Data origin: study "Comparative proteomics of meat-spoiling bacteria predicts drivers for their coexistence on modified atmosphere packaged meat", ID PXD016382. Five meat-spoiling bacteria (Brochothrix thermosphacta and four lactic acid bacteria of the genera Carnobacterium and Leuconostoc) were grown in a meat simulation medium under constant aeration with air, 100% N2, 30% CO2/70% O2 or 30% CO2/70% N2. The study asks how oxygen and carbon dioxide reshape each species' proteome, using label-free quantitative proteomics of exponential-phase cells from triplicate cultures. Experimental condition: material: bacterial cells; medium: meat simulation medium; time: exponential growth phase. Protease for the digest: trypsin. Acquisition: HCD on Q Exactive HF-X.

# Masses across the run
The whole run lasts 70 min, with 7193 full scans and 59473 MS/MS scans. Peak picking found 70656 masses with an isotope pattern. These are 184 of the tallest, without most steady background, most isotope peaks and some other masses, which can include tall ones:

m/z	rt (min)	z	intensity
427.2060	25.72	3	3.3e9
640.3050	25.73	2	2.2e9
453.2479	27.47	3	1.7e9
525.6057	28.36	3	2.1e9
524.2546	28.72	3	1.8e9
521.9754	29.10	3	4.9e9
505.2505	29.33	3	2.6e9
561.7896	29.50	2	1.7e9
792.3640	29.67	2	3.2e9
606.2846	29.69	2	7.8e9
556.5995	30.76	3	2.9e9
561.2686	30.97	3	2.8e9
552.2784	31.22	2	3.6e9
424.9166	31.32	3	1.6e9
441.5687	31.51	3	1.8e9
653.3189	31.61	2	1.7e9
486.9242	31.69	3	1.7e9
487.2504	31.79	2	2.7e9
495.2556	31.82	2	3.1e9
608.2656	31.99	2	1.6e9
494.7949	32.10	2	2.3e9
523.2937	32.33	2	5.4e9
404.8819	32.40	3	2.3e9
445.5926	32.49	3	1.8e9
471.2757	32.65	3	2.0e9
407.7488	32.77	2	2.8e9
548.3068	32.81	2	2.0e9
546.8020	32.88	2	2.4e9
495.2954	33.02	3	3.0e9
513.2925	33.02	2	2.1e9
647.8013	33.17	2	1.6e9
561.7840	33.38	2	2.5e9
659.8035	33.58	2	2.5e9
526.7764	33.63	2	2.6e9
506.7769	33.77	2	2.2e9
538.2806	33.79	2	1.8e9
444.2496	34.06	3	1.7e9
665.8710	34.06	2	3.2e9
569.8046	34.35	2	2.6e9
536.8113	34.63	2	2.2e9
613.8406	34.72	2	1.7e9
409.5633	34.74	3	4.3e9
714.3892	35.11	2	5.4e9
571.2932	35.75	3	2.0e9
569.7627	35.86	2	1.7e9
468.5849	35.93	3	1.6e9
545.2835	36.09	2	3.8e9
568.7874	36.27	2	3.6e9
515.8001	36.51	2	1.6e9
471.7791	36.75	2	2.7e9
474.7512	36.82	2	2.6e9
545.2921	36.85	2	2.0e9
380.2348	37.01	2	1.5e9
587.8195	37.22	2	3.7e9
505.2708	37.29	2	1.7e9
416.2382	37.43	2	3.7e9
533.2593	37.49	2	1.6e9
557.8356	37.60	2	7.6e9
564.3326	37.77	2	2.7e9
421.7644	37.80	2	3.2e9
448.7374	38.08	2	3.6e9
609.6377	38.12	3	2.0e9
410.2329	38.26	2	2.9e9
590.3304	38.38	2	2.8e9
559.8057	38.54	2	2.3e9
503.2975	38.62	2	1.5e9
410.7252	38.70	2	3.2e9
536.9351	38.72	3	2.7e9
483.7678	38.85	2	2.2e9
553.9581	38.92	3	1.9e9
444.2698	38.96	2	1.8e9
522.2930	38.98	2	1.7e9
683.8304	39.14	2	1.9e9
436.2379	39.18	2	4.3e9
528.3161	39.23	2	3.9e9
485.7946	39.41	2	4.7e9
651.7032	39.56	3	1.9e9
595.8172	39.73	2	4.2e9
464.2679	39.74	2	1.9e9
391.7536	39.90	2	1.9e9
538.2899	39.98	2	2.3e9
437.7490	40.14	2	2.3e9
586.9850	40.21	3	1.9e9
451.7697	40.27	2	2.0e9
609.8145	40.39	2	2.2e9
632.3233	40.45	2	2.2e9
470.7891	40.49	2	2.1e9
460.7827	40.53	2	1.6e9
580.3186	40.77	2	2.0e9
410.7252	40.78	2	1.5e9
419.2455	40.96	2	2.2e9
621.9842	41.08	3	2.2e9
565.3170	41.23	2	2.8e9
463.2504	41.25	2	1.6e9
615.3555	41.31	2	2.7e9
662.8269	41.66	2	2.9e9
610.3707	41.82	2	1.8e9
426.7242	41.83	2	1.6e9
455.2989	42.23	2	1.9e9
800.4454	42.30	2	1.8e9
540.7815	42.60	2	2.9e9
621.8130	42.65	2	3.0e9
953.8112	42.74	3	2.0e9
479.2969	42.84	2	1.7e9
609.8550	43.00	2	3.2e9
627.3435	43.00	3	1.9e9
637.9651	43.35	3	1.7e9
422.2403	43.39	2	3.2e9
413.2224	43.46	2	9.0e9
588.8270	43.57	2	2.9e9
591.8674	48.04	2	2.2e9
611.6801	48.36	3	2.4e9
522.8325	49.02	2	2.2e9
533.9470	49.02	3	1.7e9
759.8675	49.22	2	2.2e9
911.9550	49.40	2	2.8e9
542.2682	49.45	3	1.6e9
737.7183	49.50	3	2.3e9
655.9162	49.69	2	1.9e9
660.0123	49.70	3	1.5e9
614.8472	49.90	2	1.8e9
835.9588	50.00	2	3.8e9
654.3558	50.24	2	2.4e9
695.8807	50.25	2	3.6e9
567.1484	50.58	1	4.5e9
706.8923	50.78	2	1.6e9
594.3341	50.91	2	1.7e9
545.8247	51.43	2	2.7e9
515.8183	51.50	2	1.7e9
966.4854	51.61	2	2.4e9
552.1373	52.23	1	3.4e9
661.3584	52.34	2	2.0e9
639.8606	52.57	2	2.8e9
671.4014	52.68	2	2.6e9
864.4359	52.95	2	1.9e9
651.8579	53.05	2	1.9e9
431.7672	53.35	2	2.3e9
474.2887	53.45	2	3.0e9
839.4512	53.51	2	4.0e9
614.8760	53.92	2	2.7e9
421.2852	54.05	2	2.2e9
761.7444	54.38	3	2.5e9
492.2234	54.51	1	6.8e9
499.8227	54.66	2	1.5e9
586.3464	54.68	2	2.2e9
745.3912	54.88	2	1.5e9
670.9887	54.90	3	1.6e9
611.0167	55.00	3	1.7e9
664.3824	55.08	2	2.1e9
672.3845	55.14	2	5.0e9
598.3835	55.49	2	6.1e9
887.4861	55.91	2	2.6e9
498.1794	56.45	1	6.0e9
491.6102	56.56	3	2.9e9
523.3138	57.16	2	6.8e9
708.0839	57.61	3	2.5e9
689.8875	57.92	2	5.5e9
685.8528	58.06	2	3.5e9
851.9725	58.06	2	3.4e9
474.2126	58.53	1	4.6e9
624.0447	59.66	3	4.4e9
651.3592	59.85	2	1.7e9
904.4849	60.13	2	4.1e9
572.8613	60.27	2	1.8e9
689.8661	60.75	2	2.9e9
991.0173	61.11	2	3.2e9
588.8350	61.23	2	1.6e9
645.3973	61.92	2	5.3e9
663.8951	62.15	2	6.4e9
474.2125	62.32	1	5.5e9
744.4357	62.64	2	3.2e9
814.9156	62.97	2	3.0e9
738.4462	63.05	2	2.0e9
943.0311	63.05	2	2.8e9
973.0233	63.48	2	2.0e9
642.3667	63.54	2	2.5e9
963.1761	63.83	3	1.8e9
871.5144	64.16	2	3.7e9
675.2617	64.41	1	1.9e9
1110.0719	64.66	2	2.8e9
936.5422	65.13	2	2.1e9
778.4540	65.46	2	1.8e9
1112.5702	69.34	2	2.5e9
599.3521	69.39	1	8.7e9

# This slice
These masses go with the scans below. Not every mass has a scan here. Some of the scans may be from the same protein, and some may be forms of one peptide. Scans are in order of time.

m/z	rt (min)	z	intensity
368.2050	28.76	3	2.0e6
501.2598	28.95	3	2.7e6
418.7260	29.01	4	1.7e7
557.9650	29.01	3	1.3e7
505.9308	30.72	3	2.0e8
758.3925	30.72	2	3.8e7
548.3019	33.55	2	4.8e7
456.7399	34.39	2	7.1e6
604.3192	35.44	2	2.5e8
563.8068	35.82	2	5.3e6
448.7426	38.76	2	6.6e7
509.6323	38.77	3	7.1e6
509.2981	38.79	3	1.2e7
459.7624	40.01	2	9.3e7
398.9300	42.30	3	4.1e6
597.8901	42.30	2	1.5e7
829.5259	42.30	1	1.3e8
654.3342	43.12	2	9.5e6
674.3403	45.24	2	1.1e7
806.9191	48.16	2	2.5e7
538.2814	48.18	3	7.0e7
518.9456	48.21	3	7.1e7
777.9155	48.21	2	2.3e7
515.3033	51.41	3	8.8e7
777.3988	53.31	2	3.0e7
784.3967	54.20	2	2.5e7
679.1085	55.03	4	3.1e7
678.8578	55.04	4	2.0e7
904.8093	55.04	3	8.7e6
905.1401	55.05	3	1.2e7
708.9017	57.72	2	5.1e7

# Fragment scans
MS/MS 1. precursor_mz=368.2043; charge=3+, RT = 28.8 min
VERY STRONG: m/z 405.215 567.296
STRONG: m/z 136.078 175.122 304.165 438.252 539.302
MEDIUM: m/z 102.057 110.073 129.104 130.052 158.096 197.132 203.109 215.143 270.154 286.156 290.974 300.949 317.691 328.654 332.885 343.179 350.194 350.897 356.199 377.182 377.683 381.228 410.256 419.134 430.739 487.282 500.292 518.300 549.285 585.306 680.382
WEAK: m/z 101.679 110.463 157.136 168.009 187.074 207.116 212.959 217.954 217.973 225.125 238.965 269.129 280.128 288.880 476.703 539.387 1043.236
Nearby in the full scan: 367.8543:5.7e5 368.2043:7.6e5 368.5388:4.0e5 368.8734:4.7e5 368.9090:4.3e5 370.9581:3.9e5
Top hit: EIRGELTER
Match confidence: almost certain
From: RNA-binding transcriptional accessory protein (CKN69_05935, A0A2R8A344)
Assigned peaks: 102.057 a1, 158.096 y1-NH3, 175.122 y1, 187.074 int. GE, 203.109 y3^2, 215.143 a2, 225.125 b2-H2O, 286.156 y2-H2O, 304.165 y2, 343.179 int. RGE, 381.228 b3-H2O, 405.215 y3, 430.739 y7^2, 438.252 b4-H2O, 487.282 y8^2, 500.292 y4-H2O, 518.300 y4, 567.296 b5-H2O, 585.306 b5, 680.382 b6-H2O

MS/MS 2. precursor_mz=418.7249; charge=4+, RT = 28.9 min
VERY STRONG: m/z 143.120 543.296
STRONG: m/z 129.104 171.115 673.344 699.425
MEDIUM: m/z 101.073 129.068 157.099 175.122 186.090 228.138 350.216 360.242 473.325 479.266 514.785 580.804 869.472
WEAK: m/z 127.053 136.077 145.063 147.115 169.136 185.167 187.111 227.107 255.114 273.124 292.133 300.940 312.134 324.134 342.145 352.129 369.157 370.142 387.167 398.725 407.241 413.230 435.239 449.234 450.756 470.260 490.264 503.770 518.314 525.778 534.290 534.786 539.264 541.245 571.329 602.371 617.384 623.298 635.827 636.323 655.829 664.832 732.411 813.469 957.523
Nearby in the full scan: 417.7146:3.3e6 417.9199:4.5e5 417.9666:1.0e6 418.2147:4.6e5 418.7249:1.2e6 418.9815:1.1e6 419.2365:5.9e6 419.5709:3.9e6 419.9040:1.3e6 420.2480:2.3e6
Top hit: AVGVGQYQHDVSQKR
Match confidence: almost certain
From: RNA-binding transcriptional accessory protein (CKN69_05935, A0A2R8A344)
Assigned peaks: 101.073 Q immonium, 129.104 int. VG-CO, 136.077 Y immonium, 143.120 a2, 157.099 int. VG, 171.115 b2, 175.122 y1, 186.090 int. GQ, 187.111 int. VS, 228.138 b3, 292.133 int. QY, 435.239 y7^2, 449.234 y11^3, 490.264 y8-H2O^2, 518.314 y4, 534.290 y14^3, 580.804 y9^2, 617.384 y5, 635.827 y10-H2O^2, 636.323 y10-NH3^2, 664.832 y11-NH3^2, 673.344 y11^2, 732.411 y6, 869.472 y7

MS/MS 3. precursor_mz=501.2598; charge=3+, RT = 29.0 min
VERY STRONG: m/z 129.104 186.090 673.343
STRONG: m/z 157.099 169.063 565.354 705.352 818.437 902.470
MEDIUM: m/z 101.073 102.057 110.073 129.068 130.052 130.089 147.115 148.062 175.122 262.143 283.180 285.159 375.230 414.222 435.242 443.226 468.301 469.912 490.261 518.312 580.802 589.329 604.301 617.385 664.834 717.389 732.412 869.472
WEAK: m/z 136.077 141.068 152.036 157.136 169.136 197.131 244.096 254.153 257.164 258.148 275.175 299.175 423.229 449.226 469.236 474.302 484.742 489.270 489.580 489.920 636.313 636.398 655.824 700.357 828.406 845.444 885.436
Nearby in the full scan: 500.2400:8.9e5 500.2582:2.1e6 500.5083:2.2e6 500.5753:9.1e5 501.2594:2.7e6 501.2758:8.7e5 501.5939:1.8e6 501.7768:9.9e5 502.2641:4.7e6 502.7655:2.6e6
Against scan 2, the neutral mass is about 170.11 Da lighter. Recurring here: scan 2's y1, y4, y5, y6, y7, y7^2, y9^2 and y11^2.
Top hit: GVGQYQHDVSQKR
Match confidence: almost certain
From: RNA-binding transcriptional accessory protein (CKN69_05935, A0A2R8A344)
Assigned peaks: 101.073 Q immonium, 110.073 H immonium, 129.104 a2, 136.077 Y immonium, 157.099 b2, 175.122 y1, 285.159 int. VGQ, 435.242 y7^2, 490.261 y8-H2O^2, 518.312 y4, 580.802 y9^2, 617.385 y5, 636.313 y10-NH3^2, 655.824 b12-NH3^2, 664.834 y11-NH3^2, 673.343 y11^2, 732.412 y6, 869.472 y7

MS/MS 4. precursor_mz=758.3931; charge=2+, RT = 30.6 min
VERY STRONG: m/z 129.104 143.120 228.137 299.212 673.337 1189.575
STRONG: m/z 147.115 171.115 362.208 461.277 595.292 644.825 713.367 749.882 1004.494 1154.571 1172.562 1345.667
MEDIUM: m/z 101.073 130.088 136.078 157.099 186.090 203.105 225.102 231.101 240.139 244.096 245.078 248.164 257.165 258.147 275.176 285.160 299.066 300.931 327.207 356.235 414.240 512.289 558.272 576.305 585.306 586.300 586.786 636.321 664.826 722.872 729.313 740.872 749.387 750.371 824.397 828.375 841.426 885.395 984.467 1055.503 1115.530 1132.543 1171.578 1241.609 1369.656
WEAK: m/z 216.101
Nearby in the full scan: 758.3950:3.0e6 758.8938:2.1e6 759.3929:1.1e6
Relative to scan 2, the neutral mass is about 156.10 Da lighter. Shared peaks include scan 2's b2 and b3. Moved by the same mass, divided by the ion's charge: that scan's y4 to 362.208 (y3 here), y5 to 461.277 (y4 here), y6 to 576.305 (y5 here), y7 to 713.367 (y6 here), y11^2 to 595.292 (y10^2 here).
Top hit: AVGVGQYQHDVSQK
Match confidence: almost certain
From: RNA-binding transcriptional accessory protein (CKN69_05935, A0A2R8A344)
Assigned peaks: 101.073 Q immonium, 129.104 y1-H2O, 130.088 y1-NH3, 136.078 Y immonium, 143.120 a2, 147.115 y1, 157.099 int. VG, 171.115 b2, 186.090 int. GQ, 216.101 int. SQ, 228.137 b3, 257.165 y2-H2O, 258.147 y2-NH3, 275.176 y2, 285.160 int. VGQ, 299.212 a4, 327.207 b4, 362.208 y3, 461.277 y4, 512.289 b6, 558.272 y9-NH3^2, 576.305 y5, 595.292 y10^2, 644.825 y11^2, 664.826 y12-NH3^2, 673.337 y12^2, 713.367 y6, 722.872 y13^2, 749.387 precursor-H2O^2, 749.882 precursor-NH3^2, 824.397 y7-NH3, 841.426 y7, 1004.494 y8, 1055.503 b10, 1115.530 y9-NH3, 1132.543 y9, 1154.571 b11, 1189.575 y10, 1241.609 b12, 1345.667 y12, 1369.656 b13

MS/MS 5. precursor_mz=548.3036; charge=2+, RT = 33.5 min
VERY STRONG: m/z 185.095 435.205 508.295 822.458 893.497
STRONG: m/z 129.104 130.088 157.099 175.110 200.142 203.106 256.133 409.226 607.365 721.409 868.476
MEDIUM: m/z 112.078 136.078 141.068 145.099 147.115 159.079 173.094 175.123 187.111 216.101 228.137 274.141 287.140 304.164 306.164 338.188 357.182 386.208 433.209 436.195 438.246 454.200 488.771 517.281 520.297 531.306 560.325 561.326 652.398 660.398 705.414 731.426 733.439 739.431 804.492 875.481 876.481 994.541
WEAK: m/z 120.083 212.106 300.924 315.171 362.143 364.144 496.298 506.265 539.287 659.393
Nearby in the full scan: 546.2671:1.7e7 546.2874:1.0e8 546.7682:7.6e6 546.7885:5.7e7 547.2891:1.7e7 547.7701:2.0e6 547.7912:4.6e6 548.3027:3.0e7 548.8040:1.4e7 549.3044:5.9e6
Top hit: TTATNVVAYR
Match confidence: almost certain
From: RNA-binding transcriptional accessory protein (CKN69_05935, A0A2R8A344)
Assigned peaks: 136.078 Y immonium, 145.099 int. TA-CO, 173.094 int. TA, 175.110 a2, 175.123 y1, 185.095 b2-H2O, 203.106 b2, 216.101 int. TN, 256.133 b3-H2O, 274.141 b3, 287.140 int. ATN, 315.171 int. TNV, 338.188 y2, 357.182 b4-H2O, 386.208 int. ATNV, 409.226 y3, 438.246 y8-H2O^2, 488.771 y9-H2O^2, 508.295 y4, 607.365 y5, 721.409 y6, 822.458 y7, 875.481 y8-H2O, 893.497 y8, 994.541 y9

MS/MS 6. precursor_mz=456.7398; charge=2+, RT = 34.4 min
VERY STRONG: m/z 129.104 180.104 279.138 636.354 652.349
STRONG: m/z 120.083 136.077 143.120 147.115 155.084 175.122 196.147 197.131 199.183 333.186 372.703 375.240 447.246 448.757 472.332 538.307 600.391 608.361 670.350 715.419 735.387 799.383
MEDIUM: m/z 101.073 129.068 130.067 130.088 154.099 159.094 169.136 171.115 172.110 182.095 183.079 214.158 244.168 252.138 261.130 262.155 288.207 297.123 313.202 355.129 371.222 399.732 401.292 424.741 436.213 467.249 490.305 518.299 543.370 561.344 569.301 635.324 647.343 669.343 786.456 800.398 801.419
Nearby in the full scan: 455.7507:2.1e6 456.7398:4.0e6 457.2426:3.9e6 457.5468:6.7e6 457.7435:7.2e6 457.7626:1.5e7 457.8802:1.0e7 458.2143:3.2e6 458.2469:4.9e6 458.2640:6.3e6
Top hit: IM(+15.99)NYLSR
Match confidence: almost certain
From: RNA-binding transcriptional accessory protein (CKN69_05935, A0A2R8A344)
Assigned peaks: 136.077 Y immonium, 175.122 y1, 197.131 b2-CH4SO, 261.130 b2, 262.155 y2, 375.240 y3, 424.741 precursor-CH4SO^2, 538.307 y4, 635.324 y5-NH3, 652.349 y5, 735.387 y6-CH4SO, 799.383 y6

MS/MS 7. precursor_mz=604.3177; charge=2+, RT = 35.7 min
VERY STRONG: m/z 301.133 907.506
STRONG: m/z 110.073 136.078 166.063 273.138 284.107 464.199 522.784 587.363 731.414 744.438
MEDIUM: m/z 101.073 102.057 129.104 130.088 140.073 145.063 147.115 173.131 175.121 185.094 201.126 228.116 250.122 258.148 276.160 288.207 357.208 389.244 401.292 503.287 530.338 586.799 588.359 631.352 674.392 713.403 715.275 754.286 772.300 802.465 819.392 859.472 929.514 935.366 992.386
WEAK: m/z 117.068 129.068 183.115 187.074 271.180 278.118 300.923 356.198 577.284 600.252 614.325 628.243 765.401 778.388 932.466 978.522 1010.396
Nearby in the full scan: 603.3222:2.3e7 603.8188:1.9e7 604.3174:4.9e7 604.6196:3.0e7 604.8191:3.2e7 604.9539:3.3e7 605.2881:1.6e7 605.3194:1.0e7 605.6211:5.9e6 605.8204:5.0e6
Top hit: YHYLQNLEK
Match confidence: almost certain
From: RNA-binding transcriptional accessory protein (CKN69_05935, A0A2R8A344)
Assigned peaks: 101.073 Q immonium, 102.057 E immonium, 110.073 H immonium, 129.104 y1-H2O, 130.088 y1-NH3, 136.078 Y immonium, 147.115 y1, 258.148 y2-H2O, 273.138 a2, 276.160 y2, 301.133 b2, 356.198 int. LQN, 389.244 y3, 464.199 b3, 503.287 y4, 522.784 y8^2, 577.284 b4, 614.325 y5-NH3, 631.352 y5, 744.438 y6, 819.392 b6, 907.506 y7, 932.466 b7

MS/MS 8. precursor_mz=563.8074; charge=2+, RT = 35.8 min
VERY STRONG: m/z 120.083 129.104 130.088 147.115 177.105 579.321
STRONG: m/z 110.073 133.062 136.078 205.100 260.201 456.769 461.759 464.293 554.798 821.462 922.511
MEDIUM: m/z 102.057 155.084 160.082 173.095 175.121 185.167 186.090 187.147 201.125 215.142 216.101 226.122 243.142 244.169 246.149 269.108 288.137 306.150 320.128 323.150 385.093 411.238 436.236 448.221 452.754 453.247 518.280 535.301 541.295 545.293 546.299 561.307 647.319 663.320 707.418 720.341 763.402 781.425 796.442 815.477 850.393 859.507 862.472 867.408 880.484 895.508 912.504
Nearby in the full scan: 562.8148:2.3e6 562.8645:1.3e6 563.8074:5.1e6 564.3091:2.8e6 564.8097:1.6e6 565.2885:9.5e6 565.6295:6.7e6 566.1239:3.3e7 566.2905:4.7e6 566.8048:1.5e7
Top hit: GFTNKN(+0.98)GFIK
Match confidence: almost certain
From: RNA-binding transcriptional accessory protein (CKN69_05935, A0A2R8A344)
Assigned peaks: 120.083 F immonium, 129.104 y1-H2O, 130.088 y1-NH3, 147.115 y1, 177.105 a2, 205.100 b2, 216.101 int. TN, 260.201 y2, 288.137 b3-H2O, 306.150 b3, 320.128 int. N(+0.98)GF, 411.238 y7^2, 452.754 y8-H2O^2, 453.247 y8-NH3^2, 461.759 y8^2, 464.293 y4, 554.798 precursor-H2O^2, 579.321 y5, 663.320 b6, 707.418 y6, 720.341 b7, 821.462 y7, 867.408 b8, 922.511 y8

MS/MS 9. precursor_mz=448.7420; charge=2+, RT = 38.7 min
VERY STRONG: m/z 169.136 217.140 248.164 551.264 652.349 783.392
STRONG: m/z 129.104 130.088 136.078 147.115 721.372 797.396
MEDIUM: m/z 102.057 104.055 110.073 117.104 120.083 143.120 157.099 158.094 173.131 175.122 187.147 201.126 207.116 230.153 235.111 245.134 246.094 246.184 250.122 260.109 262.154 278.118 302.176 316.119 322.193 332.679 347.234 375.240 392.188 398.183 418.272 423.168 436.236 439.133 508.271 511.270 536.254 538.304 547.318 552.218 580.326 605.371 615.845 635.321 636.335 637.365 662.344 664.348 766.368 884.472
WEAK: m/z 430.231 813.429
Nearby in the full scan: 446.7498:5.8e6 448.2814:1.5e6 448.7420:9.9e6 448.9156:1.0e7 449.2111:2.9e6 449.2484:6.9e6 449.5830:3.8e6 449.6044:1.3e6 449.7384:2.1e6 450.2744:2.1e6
Against scan 6, this peptide measures about 16.00 Da lighter. Shared peaks include scan 6's y1, y2, y3, y4 and y5. Shifted by that mass: that scan's b2 to 245.134, y6 to 783.392.
Top hit: IMNYLSR
Match confidence: almost certain
From: RNA-binding transcriptional accessory protein (CKN69_05935, A0A2R8A344)
Assigned peaks: 104.055 M immonium, 136.078 Y immonium, 158.094 y1-NH3, 175.122 y1, 217.140 a2, 245.134 b2, 262.154 y2, 375.240 y3, 538.304 y4, 652.349 y5, 766.368 y6-NH3, 783.392 y6
Probably co-isolated: NADRLLDEAVTK (3+, m/z 448.92): 147.115 y1, 248.164 y2, 347.234 y3, 418.272 y4, 547.318 y5, 662.344 y6

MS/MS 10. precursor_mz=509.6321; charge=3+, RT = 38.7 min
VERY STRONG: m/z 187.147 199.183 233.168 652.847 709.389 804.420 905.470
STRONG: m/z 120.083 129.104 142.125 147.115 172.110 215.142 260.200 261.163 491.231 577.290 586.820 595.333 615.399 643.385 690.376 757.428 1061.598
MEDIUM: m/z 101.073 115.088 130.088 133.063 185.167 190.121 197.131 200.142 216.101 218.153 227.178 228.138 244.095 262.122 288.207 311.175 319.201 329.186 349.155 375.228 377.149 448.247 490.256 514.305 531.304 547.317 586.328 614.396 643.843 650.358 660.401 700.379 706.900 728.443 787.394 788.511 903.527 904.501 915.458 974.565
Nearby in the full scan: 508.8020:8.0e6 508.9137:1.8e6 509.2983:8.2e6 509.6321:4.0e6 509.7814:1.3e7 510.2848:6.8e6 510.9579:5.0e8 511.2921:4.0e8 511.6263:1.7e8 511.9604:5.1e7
Top hit: IIEEQGKLTPELR at M+1
Match confidence: more likely than not
From: RNA-binding transcriptional accessory protein (CKN69_05935, A0A2R8A344), if the peptide is right
Assigned peaks: 101.073 Q immonium, 199.183 a2, 227.178 b2, 288.207 y2, 514.305 y4, 650.358 y11^2, 706.900 y12^2, 728.443 y6

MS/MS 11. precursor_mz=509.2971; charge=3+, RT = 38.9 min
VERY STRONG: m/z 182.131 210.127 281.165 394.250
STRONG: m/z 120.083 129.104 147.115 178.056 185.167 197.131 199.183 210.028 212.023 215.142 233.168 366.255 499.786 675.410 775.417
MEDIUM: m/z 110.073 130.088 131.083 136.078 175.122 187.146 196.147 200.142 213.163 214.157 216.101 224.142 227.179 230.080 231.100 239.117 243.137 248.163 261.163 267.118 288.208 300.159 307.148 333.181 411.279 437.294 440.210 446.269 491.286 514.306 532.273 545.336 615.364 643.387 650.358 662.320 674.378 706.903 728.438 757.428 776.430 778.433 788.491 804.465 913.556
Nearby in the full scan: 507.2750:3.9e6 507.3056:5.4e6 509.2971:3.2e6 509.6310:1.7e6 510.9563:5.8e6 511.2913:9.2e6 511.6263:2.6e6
Top hit: IIEEQGKLTPELR
Match confidence: highly likely
From: RNA-binding transcriptional accessory protein (CKN69_05935, A0A2R8A344)
Assigned peaks: 175.122 y1, 199.183 a2, 227.179 b2, 288.208 y2, 514.306 y4, 650.358 y11^2, 706.903 y12^2, 728.438 y6, 913.556 y8

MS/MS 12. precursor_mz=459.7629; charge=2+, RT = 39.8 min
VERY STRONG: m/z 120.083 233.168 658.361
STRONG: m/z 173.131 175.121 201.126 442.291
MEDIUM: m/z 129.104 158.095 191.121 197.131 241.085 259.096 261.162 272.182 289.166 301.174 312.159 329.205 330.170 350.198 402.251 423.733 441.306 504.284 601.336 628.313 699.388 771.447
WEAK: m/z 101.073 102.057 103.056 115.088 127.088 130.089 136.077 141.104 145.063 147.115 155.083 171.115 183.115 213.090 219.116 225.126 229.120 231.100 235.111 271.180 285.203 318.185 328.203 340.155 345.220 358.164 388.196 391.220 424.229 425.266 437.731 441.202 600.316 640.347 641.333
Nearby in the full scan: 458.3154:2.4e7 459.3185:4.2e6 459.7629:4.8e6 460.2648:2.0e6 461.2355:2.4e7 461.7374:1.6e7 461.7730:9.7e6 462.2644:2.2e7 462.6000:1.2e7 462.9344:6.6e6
Top hit: FIGPSIER
Match confidence: almost certain
From: RNA-binding transcriptional accessory protein (CKN69_05935, A0A2R8A344)
Assigned peaks: 102.057 E immonium, 120.083 F immonium, 127.088 int. GP-CO, 155.083 int. GP, 158.095 y1-NH3, 171.115 int. IG, 173.131 int. SI-CO, 175.121 y1, 183.115 int. SI-H2O, 201.126 int. SI, 233.168 a2, 261.162 b2, 301.174 y5^2, 312.159 int. SIE-H2O, 318.185 b3, 330.170 int. SIE, 504.284 y4, 601.336 y5, 640.347 y6-H2O, 641.333 y6-NH3, 658.361 y6, 771.447 y7

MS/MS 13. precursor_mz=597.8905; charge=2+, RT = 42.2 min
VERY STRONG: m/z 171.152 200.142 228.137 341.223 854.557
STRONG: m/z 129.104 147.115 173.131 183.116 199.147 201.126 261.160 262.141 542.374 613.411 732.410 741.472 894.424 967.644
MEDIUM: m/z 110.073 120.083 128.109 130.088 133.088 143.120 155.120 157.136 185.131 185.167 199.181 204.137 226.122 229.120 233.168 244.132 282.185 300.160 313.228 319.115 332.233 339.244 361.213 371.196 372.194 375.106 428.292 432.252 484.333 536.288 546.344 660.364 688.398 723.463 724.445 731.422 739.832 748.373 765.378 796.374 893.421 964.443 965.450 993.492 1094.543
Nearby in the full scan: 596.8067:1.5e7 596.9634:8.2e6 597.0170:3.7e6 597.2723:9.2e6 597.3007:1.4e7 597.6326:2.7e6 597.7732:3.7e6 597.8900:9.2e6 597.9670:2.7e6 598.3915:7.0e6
Top hit: NLLLQAPLKGK
Match confidence: almost certain
From: RNA-binding transcriptional accessory protein (CKN69_05935, A0A2R8A344)
Assigned peaks: 129.104 y1-H2O, 130.088 y1-NH3, 147.115 y1, 200.142 a2, 204.137 y2, 228.137 b2, 282.185 int. APL, 313.228 a3, 332.233 y3, 339.244 int. PLK, 341.223 b3, 428.292 y4-NH3, 542.374 y5, 613.411 y6, 724.445 y7-NH3, 741.472 y7, 854.557 y8, 967.644 y9

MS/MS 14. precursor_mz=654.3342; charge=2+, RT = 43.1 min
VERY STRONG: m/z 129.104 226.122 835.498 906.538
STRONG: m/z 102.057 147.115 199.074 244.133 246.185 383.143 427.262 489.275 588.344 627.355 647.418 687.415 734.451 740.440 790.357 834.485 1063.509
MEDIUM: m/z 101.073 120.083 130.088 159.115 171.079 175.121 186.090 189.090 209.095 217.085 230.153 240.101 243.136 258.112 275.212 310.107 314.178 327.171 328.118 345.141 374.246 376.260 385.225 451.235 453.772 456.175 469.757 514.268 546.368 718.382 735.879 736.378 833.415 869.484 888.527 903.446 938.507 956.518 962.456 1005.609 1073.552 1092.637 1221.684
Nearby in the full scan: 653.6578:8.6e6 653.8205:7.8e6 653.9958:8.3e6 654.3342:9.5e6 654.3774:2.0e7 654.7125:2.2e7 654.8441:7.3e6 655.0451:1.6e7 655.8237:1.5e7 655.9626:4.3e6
Top hit: ESEQFVVDNLK
Match confidence: almost certain
From: RNA-binding transcriptional accessory protein (CKN69_05935, A0A2R8A344)
Assigned peaks: 101.073 Q immonium, 102.057 a1, 120.083 F immonium, 129.104 y1-H2O, 130.088 y1-NH3, 147.115 y1, 189.090 a2, 199.074 b2-H2O, 217.085 b2, 314.178 int. VVD, 328.118 b3-H2O, 374.246 y3, 456.175 b4-H2O, 489.275 y4, 588.344 y5, 687.415 y6, 834.485 y7
Probably co-isolated: ANKAELIESVATSTGLTKK (3+, m/z 654.38): 186.090 b2, 275.212 y2, 376.260 y3, 385.225 b4, 514.268 b5, 546.368 y5, 627.355 b6, 647.418 y6, 734.451 y7, 740.440 b7, 835.498 y8, 869.484 b8, 906.538 y9, 956.518 b9, 1005.609 y10, 1092.637 y11, 1221.684 y12

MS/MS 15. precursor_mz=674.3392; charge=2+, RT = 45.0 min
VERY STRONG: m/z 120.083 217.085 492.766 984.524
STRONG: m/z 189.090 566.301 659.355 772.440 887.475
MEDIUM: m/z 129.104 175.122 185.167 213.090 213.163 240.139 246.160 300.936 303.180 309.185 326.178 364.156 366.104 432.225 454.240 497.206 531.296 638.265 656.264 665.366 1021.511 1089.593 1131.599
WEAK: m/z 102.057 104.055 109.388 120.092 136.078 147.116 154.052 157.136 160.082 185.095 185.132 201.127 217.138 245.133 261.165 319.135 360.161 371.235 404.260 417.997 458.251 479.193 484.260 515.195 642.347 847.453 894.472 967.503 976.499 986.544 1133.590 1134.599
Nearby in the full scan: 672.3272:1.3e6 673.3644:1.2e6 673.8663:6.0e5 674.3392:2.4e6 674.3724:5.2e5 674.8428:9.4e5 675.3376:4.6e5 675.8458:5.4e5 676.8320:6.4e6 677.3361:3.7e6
Top hit: SEFPDLQVEQR
Match confidence: almost certain
From: RNA-binding transcriptional accessory protein (CKN69_05935, A0A2R8A344)
Assigned peaks: 102.057 E immonium, 120.083 F immonium, 175.122 y1, 185.095 int. PD-CO, 189.090 a2, 213.090 int. PD, 217.085 b2, 217.138 int. FP-CO, 245.133 int. FP, 303.180 y2, 326.178 int. PDL, 360.161 int. FPD, 364.156 b3, 432.225 y3, 492.766 y8^2, 531.296 y4, 566.301 y9^2, 659.355 y5, 772.440 y6, 887.475 y7, 967.503 y8-NH3, 984.524 y8, 1131.599 y9

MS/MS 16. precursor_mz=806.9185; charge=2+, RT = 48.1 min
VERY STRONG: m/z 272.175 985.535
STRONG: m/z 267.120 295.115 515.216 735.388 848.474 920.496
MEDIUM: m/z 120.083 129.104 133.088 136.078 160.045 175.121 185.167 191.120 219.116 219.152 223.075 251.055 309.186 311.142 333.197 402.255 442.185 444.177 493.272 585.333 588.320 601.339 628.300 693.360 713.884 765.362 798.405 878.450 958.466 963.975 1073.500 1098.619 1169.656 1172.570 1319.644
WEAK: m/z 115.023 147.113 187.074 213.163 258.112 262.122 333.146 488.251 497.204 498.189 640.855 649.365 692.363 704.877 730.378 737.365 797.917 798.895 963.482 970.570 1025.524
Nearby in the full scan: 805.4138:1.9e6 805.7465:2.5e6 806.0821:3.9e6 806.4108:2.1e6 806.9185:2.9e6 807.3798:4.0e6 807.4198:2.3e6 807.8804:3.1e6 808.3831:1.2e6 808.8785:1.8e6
Top hit: ADEQAIHIFGENLR
Match confidence: almost certain
From: RNA-binding transcriptional accessory protein (CKN69_05935, A0A2R8A344)
Assigned peaks: 120.083 F immonium, 175.121 y1, 187.074 b2, 258.112 int. EQ, 402.255 y3, 444.177 b4, 493.272 y8^2, 497.204 b5-H2O, 498.189 b5-NH3, 515.216 b5, 585.333 y10^2, 588.320 y5, 628.300 b6, 640.855 y11-NH3^2, 649.365 y11^2, 704.877 y12-H2O^2, 713.884 y12^2, 735.388 y6, 737.365 a7, 765.362 b7, 797.917 precursor-H2O^2, 798.405 precursor-NH3^2, 848.474 y7, 878.450 b8, 985.535 y8, 1025.524 b9, 1098.619 y9, 1169.656 y10
Probably co-isolated: MYFVDNNEITDPR (2+, m/z 807.38): 272.175 y2, 295.115 b2, 442.185 b3, 488.251 y4, 601.339 y5, 730.378 y6, 958.466 y8, 1073.500 y9, 1172.570 y10, 1319.644 y11

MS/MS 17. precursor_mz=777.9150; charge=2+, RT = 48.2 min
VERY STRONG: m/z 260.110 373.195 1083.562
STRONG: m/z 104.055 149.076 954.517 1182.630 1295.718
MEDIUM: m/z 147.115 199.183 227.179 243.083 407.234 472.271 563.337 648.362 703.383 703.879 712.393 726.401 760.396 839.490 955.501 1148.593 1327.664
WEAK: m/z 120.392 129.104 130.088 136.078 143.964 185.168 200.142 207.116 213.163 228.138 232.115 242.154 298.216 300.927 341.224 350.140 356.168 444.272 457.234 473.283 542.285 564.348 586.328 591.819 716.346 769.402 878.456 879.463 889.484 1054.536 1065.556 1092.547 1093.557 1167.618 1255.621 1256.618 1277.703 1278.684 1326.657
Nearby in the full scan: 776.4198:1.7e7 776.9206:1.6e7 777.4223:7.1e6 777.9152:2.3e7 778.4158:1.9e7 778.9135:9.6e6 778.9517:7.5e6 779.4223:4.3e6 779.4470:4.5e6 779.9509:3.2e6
Top hit: MQLVEDLYRPYK
Match confidence: almost certain
From: RNA-binding transcriptional accessory protein (CKN69_05935, A0A2R8A344)
Assigned peaks: 104.055 M immonium, 129.104 y1-H2O, 130.088 y1-NH3, 136.078 Y immonium, 147.115 y1, 185.168 int. LV-CO, 213.163 int. LV, 232.115 a2, 242.154 int. QL, 243.083 b2-NH3, 260.110 b2, 341.224 int. QLV, 356.168 b3-NH3, 373.195 b3, 407.234 y3, 457.234 int. LVED, 542.285 y8^2, 563.337 y4, 591.819 y9^2, 648.362 y10^2, 703.383 y11-H2O^2, 703.879 y11-NH3^2, 712.393 y11^2, 726.401 y5, 769.402 precursor-NH3^2, 839.490 y6, 954.517 y7, 1065.556 y8-H2O, 1083.562 y8, 1148.593 b9, 1182.630 y9, 1277.703 y10-H2O, 1278.684 y10-NH3, 1295.718 y10

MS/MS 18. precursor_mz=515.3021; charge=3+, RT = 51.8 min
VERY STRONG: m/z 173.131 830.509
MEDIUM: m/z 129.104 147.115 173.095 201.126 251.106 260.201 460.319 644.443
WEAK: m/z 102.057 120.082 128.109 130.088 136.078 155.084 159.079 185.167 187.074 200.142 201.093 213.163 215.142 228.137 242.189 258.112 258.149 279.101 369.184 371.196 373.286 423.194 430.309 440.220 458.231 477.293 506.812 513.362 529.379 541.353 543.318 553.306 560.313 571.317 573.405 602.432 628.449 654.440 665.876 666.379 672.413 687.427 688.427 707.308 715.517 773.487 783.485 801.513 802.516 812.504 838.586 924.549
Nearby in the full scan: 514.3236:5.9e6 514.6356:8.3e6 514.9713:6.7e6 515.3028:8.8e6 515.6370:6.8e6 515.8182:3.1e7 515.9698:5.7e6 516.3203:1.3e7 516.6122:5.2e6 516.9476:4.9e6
Top hit: AENNDATILTLLKK
Match confidence: about even
From: RNA-binding transcriptional accessory protein (CKN69_05935, A0A2R8A344), if the peptide is right
Assigned peaks: 130.088 y1-NH3, 147.115 y1, 173.095 a2, 602.432 y5, 715.517 y6

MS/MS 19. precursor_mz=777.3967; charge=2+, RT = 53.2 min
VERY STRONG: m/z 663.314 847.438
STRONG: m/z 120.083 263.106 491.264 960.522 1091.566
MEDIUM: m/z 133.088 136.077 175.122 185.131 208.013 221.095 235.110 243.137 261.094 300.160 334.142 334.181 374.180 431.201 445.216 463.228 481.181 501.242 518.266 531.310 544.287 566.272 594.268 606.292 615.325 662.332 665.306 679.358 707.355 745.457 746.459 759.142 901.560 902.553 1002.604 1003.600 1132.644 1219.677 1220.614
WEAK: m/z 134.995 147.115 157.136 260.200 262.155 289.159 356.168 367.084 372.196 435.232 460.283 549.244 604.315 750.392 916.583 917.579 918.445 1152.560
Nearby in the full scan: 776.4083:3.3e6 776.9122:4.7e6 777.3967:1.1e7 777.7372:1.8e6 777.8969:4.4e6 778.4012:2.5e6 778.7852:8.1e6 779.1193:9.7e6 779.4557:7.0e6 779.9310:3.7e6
Top hit: YGIEMIAIGN(+0.98)GTASR
Match confidence: almost certain
From: RNA-binding transcriptional accessory protein (CKN69_05935, A0A2R8A344)
Assigned peaks: 136.077 Y immonium, 157.136 int. IA-CO, 175.122 y1, 185.131 int. IA, 221.095 b2, 243.137 int. IE, 261.094 int. EM, 262.155 y2, 300.160 int. GIE, 334.181 b3, 356.168 int. IEM-H2O, 374.180 int. IEM, 431.201 int. GIEM, 435.232 a4, 445.216 b4-H2O, 463.228 b4, 491.264 y5, 566.272 a5, 594.268 b5, 606.292 y6, 663.314 y7, 679.358 a6, 707.355 b6, 847.438 y9, 960.522 y10, 1091.566 y11, 1220.614 y12

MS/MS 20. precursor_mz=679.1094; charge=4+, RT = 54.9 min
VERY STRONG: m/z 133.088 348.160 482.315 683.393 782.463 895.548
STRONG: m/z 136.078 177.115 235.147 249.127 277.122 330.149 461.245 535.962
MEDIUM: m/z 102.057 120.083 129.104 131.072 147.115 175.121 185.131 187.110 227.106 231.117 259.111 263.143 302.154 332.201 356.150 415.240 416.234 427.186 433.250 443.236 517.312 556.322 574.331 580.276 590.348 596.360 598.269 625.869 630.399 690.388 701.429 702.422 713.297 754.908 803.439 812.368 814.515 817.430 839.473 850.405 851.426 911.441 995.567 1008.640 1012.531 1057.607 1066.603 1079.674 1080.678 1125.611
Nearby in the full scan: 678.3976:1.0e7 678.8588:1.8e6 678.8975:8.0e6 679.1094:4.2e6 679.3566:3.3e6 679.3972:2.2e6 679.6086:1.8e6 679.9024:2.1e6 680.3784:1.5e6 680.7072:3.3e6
Top hit: YVNSEKEVASPEEALAGVHEILAEK at M+1
Match confidence: highly likely
From: RNA-binding transcriptional accessory protein (CKN69_05935, A0A2R8A344)
Assigned peaks: 102.057 E immonium, 129.104 y1-H2O, 136.078 Y immonium, 147.115 y1, 235.147 a2, 263.143 b2, 535.962 y15^3, 590.348 y11^2, 625.869 y12^2, 690.388 y13^2, 754.908 y14^2, 803.439 y15^2, 817.430 y23^3, 839.473 y7, 850.405 b7, 995.567 y9, 1066.603 y10

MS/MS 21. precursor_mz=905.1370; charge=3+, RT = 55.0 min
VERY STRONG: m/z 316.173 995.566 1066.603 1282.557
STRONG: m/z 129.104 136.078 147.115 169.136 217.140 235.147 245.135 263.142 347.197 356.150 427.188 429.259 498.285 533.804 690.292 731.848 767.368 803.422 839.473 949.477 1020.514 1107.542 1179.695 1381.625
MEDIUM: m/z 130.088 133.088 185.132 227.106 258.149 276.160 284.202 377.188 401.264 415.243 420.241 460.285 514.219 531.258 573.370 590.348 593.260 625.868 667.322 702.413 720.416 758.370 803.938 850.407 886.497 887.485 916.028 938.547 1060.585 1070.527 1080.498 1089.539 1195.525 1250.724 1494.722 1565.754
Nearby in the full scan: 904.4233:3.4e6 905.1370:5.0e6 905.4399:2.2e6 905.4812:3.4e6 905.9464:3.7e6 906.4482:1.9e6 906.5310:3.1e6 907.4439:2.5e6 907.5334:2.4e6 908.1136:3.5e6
Top hit: YVNSEKEVASPEEALAGVHEILAEK at M+1
Match confidence: almost certain
From: RNA-binding transcriptional accessory protein (CKN69_05935, A0A2R8A344)
Assigned peaks: 129.104 y1-H2O, 130.088 y1-NH3, 136.078 Y immonium, 147.115 y1, 185.132 int. AL, 227.106 int. PE, 235.147 a2, 245.135 b2-H2O, 258.149 y2-H2O, 263.142 b2, 276.160 y2, 347.197 y3, 356.150 int. PEE, 377.188 b3, 420.241 y7^2, 427.188 int. PEEA, 460.285 y4, 498.285 y9^2, 533.804 y10^2, 573.370 y5, 590.348 y11^2, 593.260 b5, 625.868 y12^2, 667.322 b12^2, 702.413 y6, 731.848 b13^2, 758.370 b14-H2O^2, 767.368 b14^2, 839.473 y7, 850.407 b7, 938.547 y8, 949.477 b8, 995.566 y9, 1020.514 b9, 1060.585 y20^2, 1066.603 y10, 1070.527 b20^2, 1089.539 b10-H2O, 1107.542 b10, 1179.695 y11, 1250.724 y12

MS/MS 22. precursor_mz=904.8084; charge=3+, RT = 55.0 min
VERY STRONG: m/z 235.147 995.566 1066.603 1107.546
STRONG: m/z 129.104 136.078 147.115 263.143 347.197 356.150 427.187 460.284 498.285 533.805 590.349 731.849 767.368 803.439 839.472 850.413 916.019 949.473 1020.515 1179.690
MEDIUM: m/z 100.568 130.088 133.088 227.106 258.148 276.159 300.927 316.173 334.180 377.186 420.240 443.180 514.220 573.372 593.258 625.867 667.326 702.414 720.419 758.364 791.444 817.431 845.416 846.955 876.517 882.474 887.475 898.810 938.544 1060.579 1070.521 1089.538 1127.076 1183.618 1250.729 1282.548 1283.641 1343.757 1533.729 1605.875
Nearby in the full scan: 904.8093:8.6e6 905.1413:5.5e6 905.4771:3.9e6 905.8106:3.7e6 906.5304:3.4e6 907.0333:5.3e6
Top hit: YVNSEKEVASPEEALAGVHEILAEK
Match confidence: almost certain
From: RNA-binding transcriptional accessory protein (CKN69_05935, A0A2R8A344)
Assigned peaks: 129.104 y1-H2O, 130.088 y1-NH3, 136.078 Y immonium, 147.115 y1, 227.106 int. PE, 235.147 a2, 258.148 y2-H2O, 263.143 b2, 276.159 y2, 347.197 y3, 356.150 int. PEE, 377.186 b3, 420.240 y7^2, 427.187 int. PEEA, 443.180 int. SPEE, 460.284 y4, 498.285 y9^2, 533.805 y10^2, 573.372 y5, 590.349 y11^2, 625.867 y12^2, 667.326 b12^2, 702.414 y6, 731.849 b13^2, 758.364 b14-H2O^2, 767.368 b14^2, 803.439 y15^2, 817.431 y23^3, 839.472 y7, 846.955 y16^2, 850.413 b7, 882.474 y17^2, 898.810 precursor-H2O^3, 938.544 y8, 949.473 b8, 995.566 y9, 1020.515 b9, 1060.579 y20^2, 1066.603 y10, 1070.521 b20^2, 1089.538 b10-H2O, 1107.546 b10, 1127.076 b21^2, 1179.690 y11, 1183.618 b22^2, 1250.729 y12, 1533.729 b14, 1605.875 y15

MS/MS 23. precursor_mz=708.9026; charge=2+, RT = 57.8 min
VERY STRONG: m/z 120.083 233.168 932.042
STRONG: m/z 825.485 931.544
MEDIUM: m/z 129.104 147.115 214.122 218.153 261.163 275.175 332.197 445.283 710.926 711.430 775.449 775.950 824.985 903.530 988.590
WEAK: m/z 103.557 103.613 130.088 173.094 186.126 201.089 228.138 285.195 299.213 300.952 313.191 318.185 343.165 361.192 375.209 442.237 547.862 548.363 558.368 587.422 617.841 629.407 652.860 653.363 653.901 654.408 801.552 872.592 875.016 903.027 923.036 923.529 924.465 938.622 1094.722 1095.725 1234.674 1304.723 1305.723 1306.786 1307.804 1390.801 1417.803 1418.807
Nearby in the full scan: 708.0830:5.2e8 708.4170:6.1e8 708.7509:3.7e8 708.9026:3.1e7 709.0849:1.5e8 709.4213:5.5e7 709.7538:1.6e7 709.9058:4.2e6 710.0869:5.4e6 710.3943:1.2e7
Top hit: AENNDATILTLLK at M+1
Match confidence: more likely than not
From: RNA-binding transcriptional accessory protein (CKN69_05935, A0A2R8A344), if the peptide is right
Assigned peaks: 129.104 y1-H2O, 130.088 y1-NH3, 147.115 y1, 173.094 a2, 201.089 b2, 587.422 y5, 801.552 y7, 872.592 y8

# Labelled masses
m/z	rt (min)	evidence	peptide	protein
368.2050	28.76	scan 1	EIRGELTER	RNA-binding transcriptional accessory protein (A0A2R8A344)
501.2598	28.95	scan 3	GVGQYQHDVSQKR	RNA-binding transcriptional accessory protein (A0A2R8A344)
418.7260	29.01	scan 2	AVGVGQYQHDVSQKR	RNA-binding transcriptional accessory protein (A0A2R8A344)
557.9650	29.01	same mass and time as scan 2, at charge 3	AVGVGQYQHDVSQKR	RNA-binding transcriptional accessory protein (A0A2R8A344)
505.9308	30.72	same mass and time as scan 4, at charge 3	AVGVGQYQHDVSQK	RNA-binding transcriptional accessory protein (A0A2R8A344)
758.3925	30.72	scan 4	AVGVGQYQHDVSQK	RNA-binding transcriptional accessory protein (A0A2R8A344)
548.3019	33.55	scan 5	TTATNVVAYR	RNA-binding transcriptional accessory protein (A0A2R8A344)
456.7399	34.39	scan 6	IM(+15.99)NYLSR	RNA-binding transcriptional accessory protein (A0A2R8A344)
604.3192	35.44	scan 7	YHYLQNLEK	RNA-binding transcriptional accessory protein (A0A2R8A344)
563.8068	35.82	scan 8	GFTNKN(+0.98)GFIK	RNA-binding transcriptional accessory protein (A0A2R8A344)
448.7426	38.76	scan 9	IMNYLSR	RNA-binding transcriptional accessory protein (A0A2R8A344)
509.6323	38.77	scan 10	IIEEQGKLTPELR at M+1 (uncertain)	RNA-binding transcriptional accessory protein (A0A2R8A344), if the peptide is right
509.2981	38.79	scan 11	IIEEQGKLTPELR	RNA-binding transcriptional accessory protein (A0A2R8A344)
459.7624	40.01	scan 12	FIGPSIER	RNA-binding transcriptional accessory protein (A0A2R8A344)
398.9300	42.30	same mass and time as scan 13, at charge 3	NLLLQAPLKGK	RNA-binding transcriptional accessory protein (A0A2R8A344)
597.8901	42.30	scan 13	NLLLQAPLKGK	RNA-binding transcriptional accessory protein (A0A2R8A344)
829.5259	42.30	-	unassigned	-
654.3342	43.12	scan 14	ESEQFVVDNLK	RNA-binding transcriptional accessory protein (A0A2R8A344)
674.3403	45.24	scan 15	SEFPDLQVEQR	RNA-binding transcriptional accessory protein (A0A2R8A344)
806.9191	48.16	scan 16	ADEQAIHIFGENLR	RNA-binding transcriptional accessory protein (A0A2R8A344)
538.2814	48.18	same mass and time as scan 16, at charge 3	ADEQAIHIFGENLR	RNA-binding transcriptional accessory protein (A0A2R8A344)
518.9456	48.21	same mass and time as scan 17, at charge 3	MQLVEDLYRPYK	RNA-binding transcriptional accessory protein (A0A2R8A344)
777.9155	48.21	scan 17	MQLVEDLYRPYK	RNA-binding transcriptional accessory protein (A0A2R8A344)
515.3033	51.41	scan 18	AENNDATILTLLKK (uncertain)	RNA-binding transcriptional accessory protein (A0A2R8A344), if the peptide is right
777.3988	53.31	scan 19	YGIEMIAIGN(+0.98)GTASR	RNA-binding transcriptional accessory protein (A0A2R8A344)
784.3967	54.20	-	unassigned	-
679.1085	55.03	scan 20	YVNSEKEVASPEEALAGVHEILAEK at M+1	RNA-binding transcriptional accessory protein (A0A2R8A344)
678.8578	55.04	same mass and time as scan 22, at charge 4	YVNSEKEVASPEEALAGVHEILAEK	RNA-binding transcriptional accessory protein (A0A2R8A344)
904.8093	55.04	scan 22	YVNSEKEVASPEEALAGVHEILAEK	RNA-binding transcriptional accessory protein (A0A2R8A344)
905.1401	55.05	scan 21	YVNSEKEVASPEEALAGVHEILAEK at M+1	RNA-binding transcriptional accessory protein (A0A2R8A344)
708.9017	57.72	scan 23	AENNDATILTLLK at M+1 (uncertain)	RNA-binding transcriptional accessory protein (A0A2R8A344), if the peptide is right

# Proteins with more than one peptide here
- Scans 1, 2, 3, 4, 5, 6, 7, 8, 9, 11, 12, 13, 14, 15, 16, 17, 19, 20, 21 and 22: 17 peptides of RNA-binding transcriptional accessory protein (CKN69_05935, A0A2R8A344). These scans cover residues 64-72, 80-92, 101-112, 150-174, 187-196, 251-257, 282-323, 378-403, 430-440, 463-477 and 514-523 of its 727 residues. Scans 10, 18 and 23 may belong here too.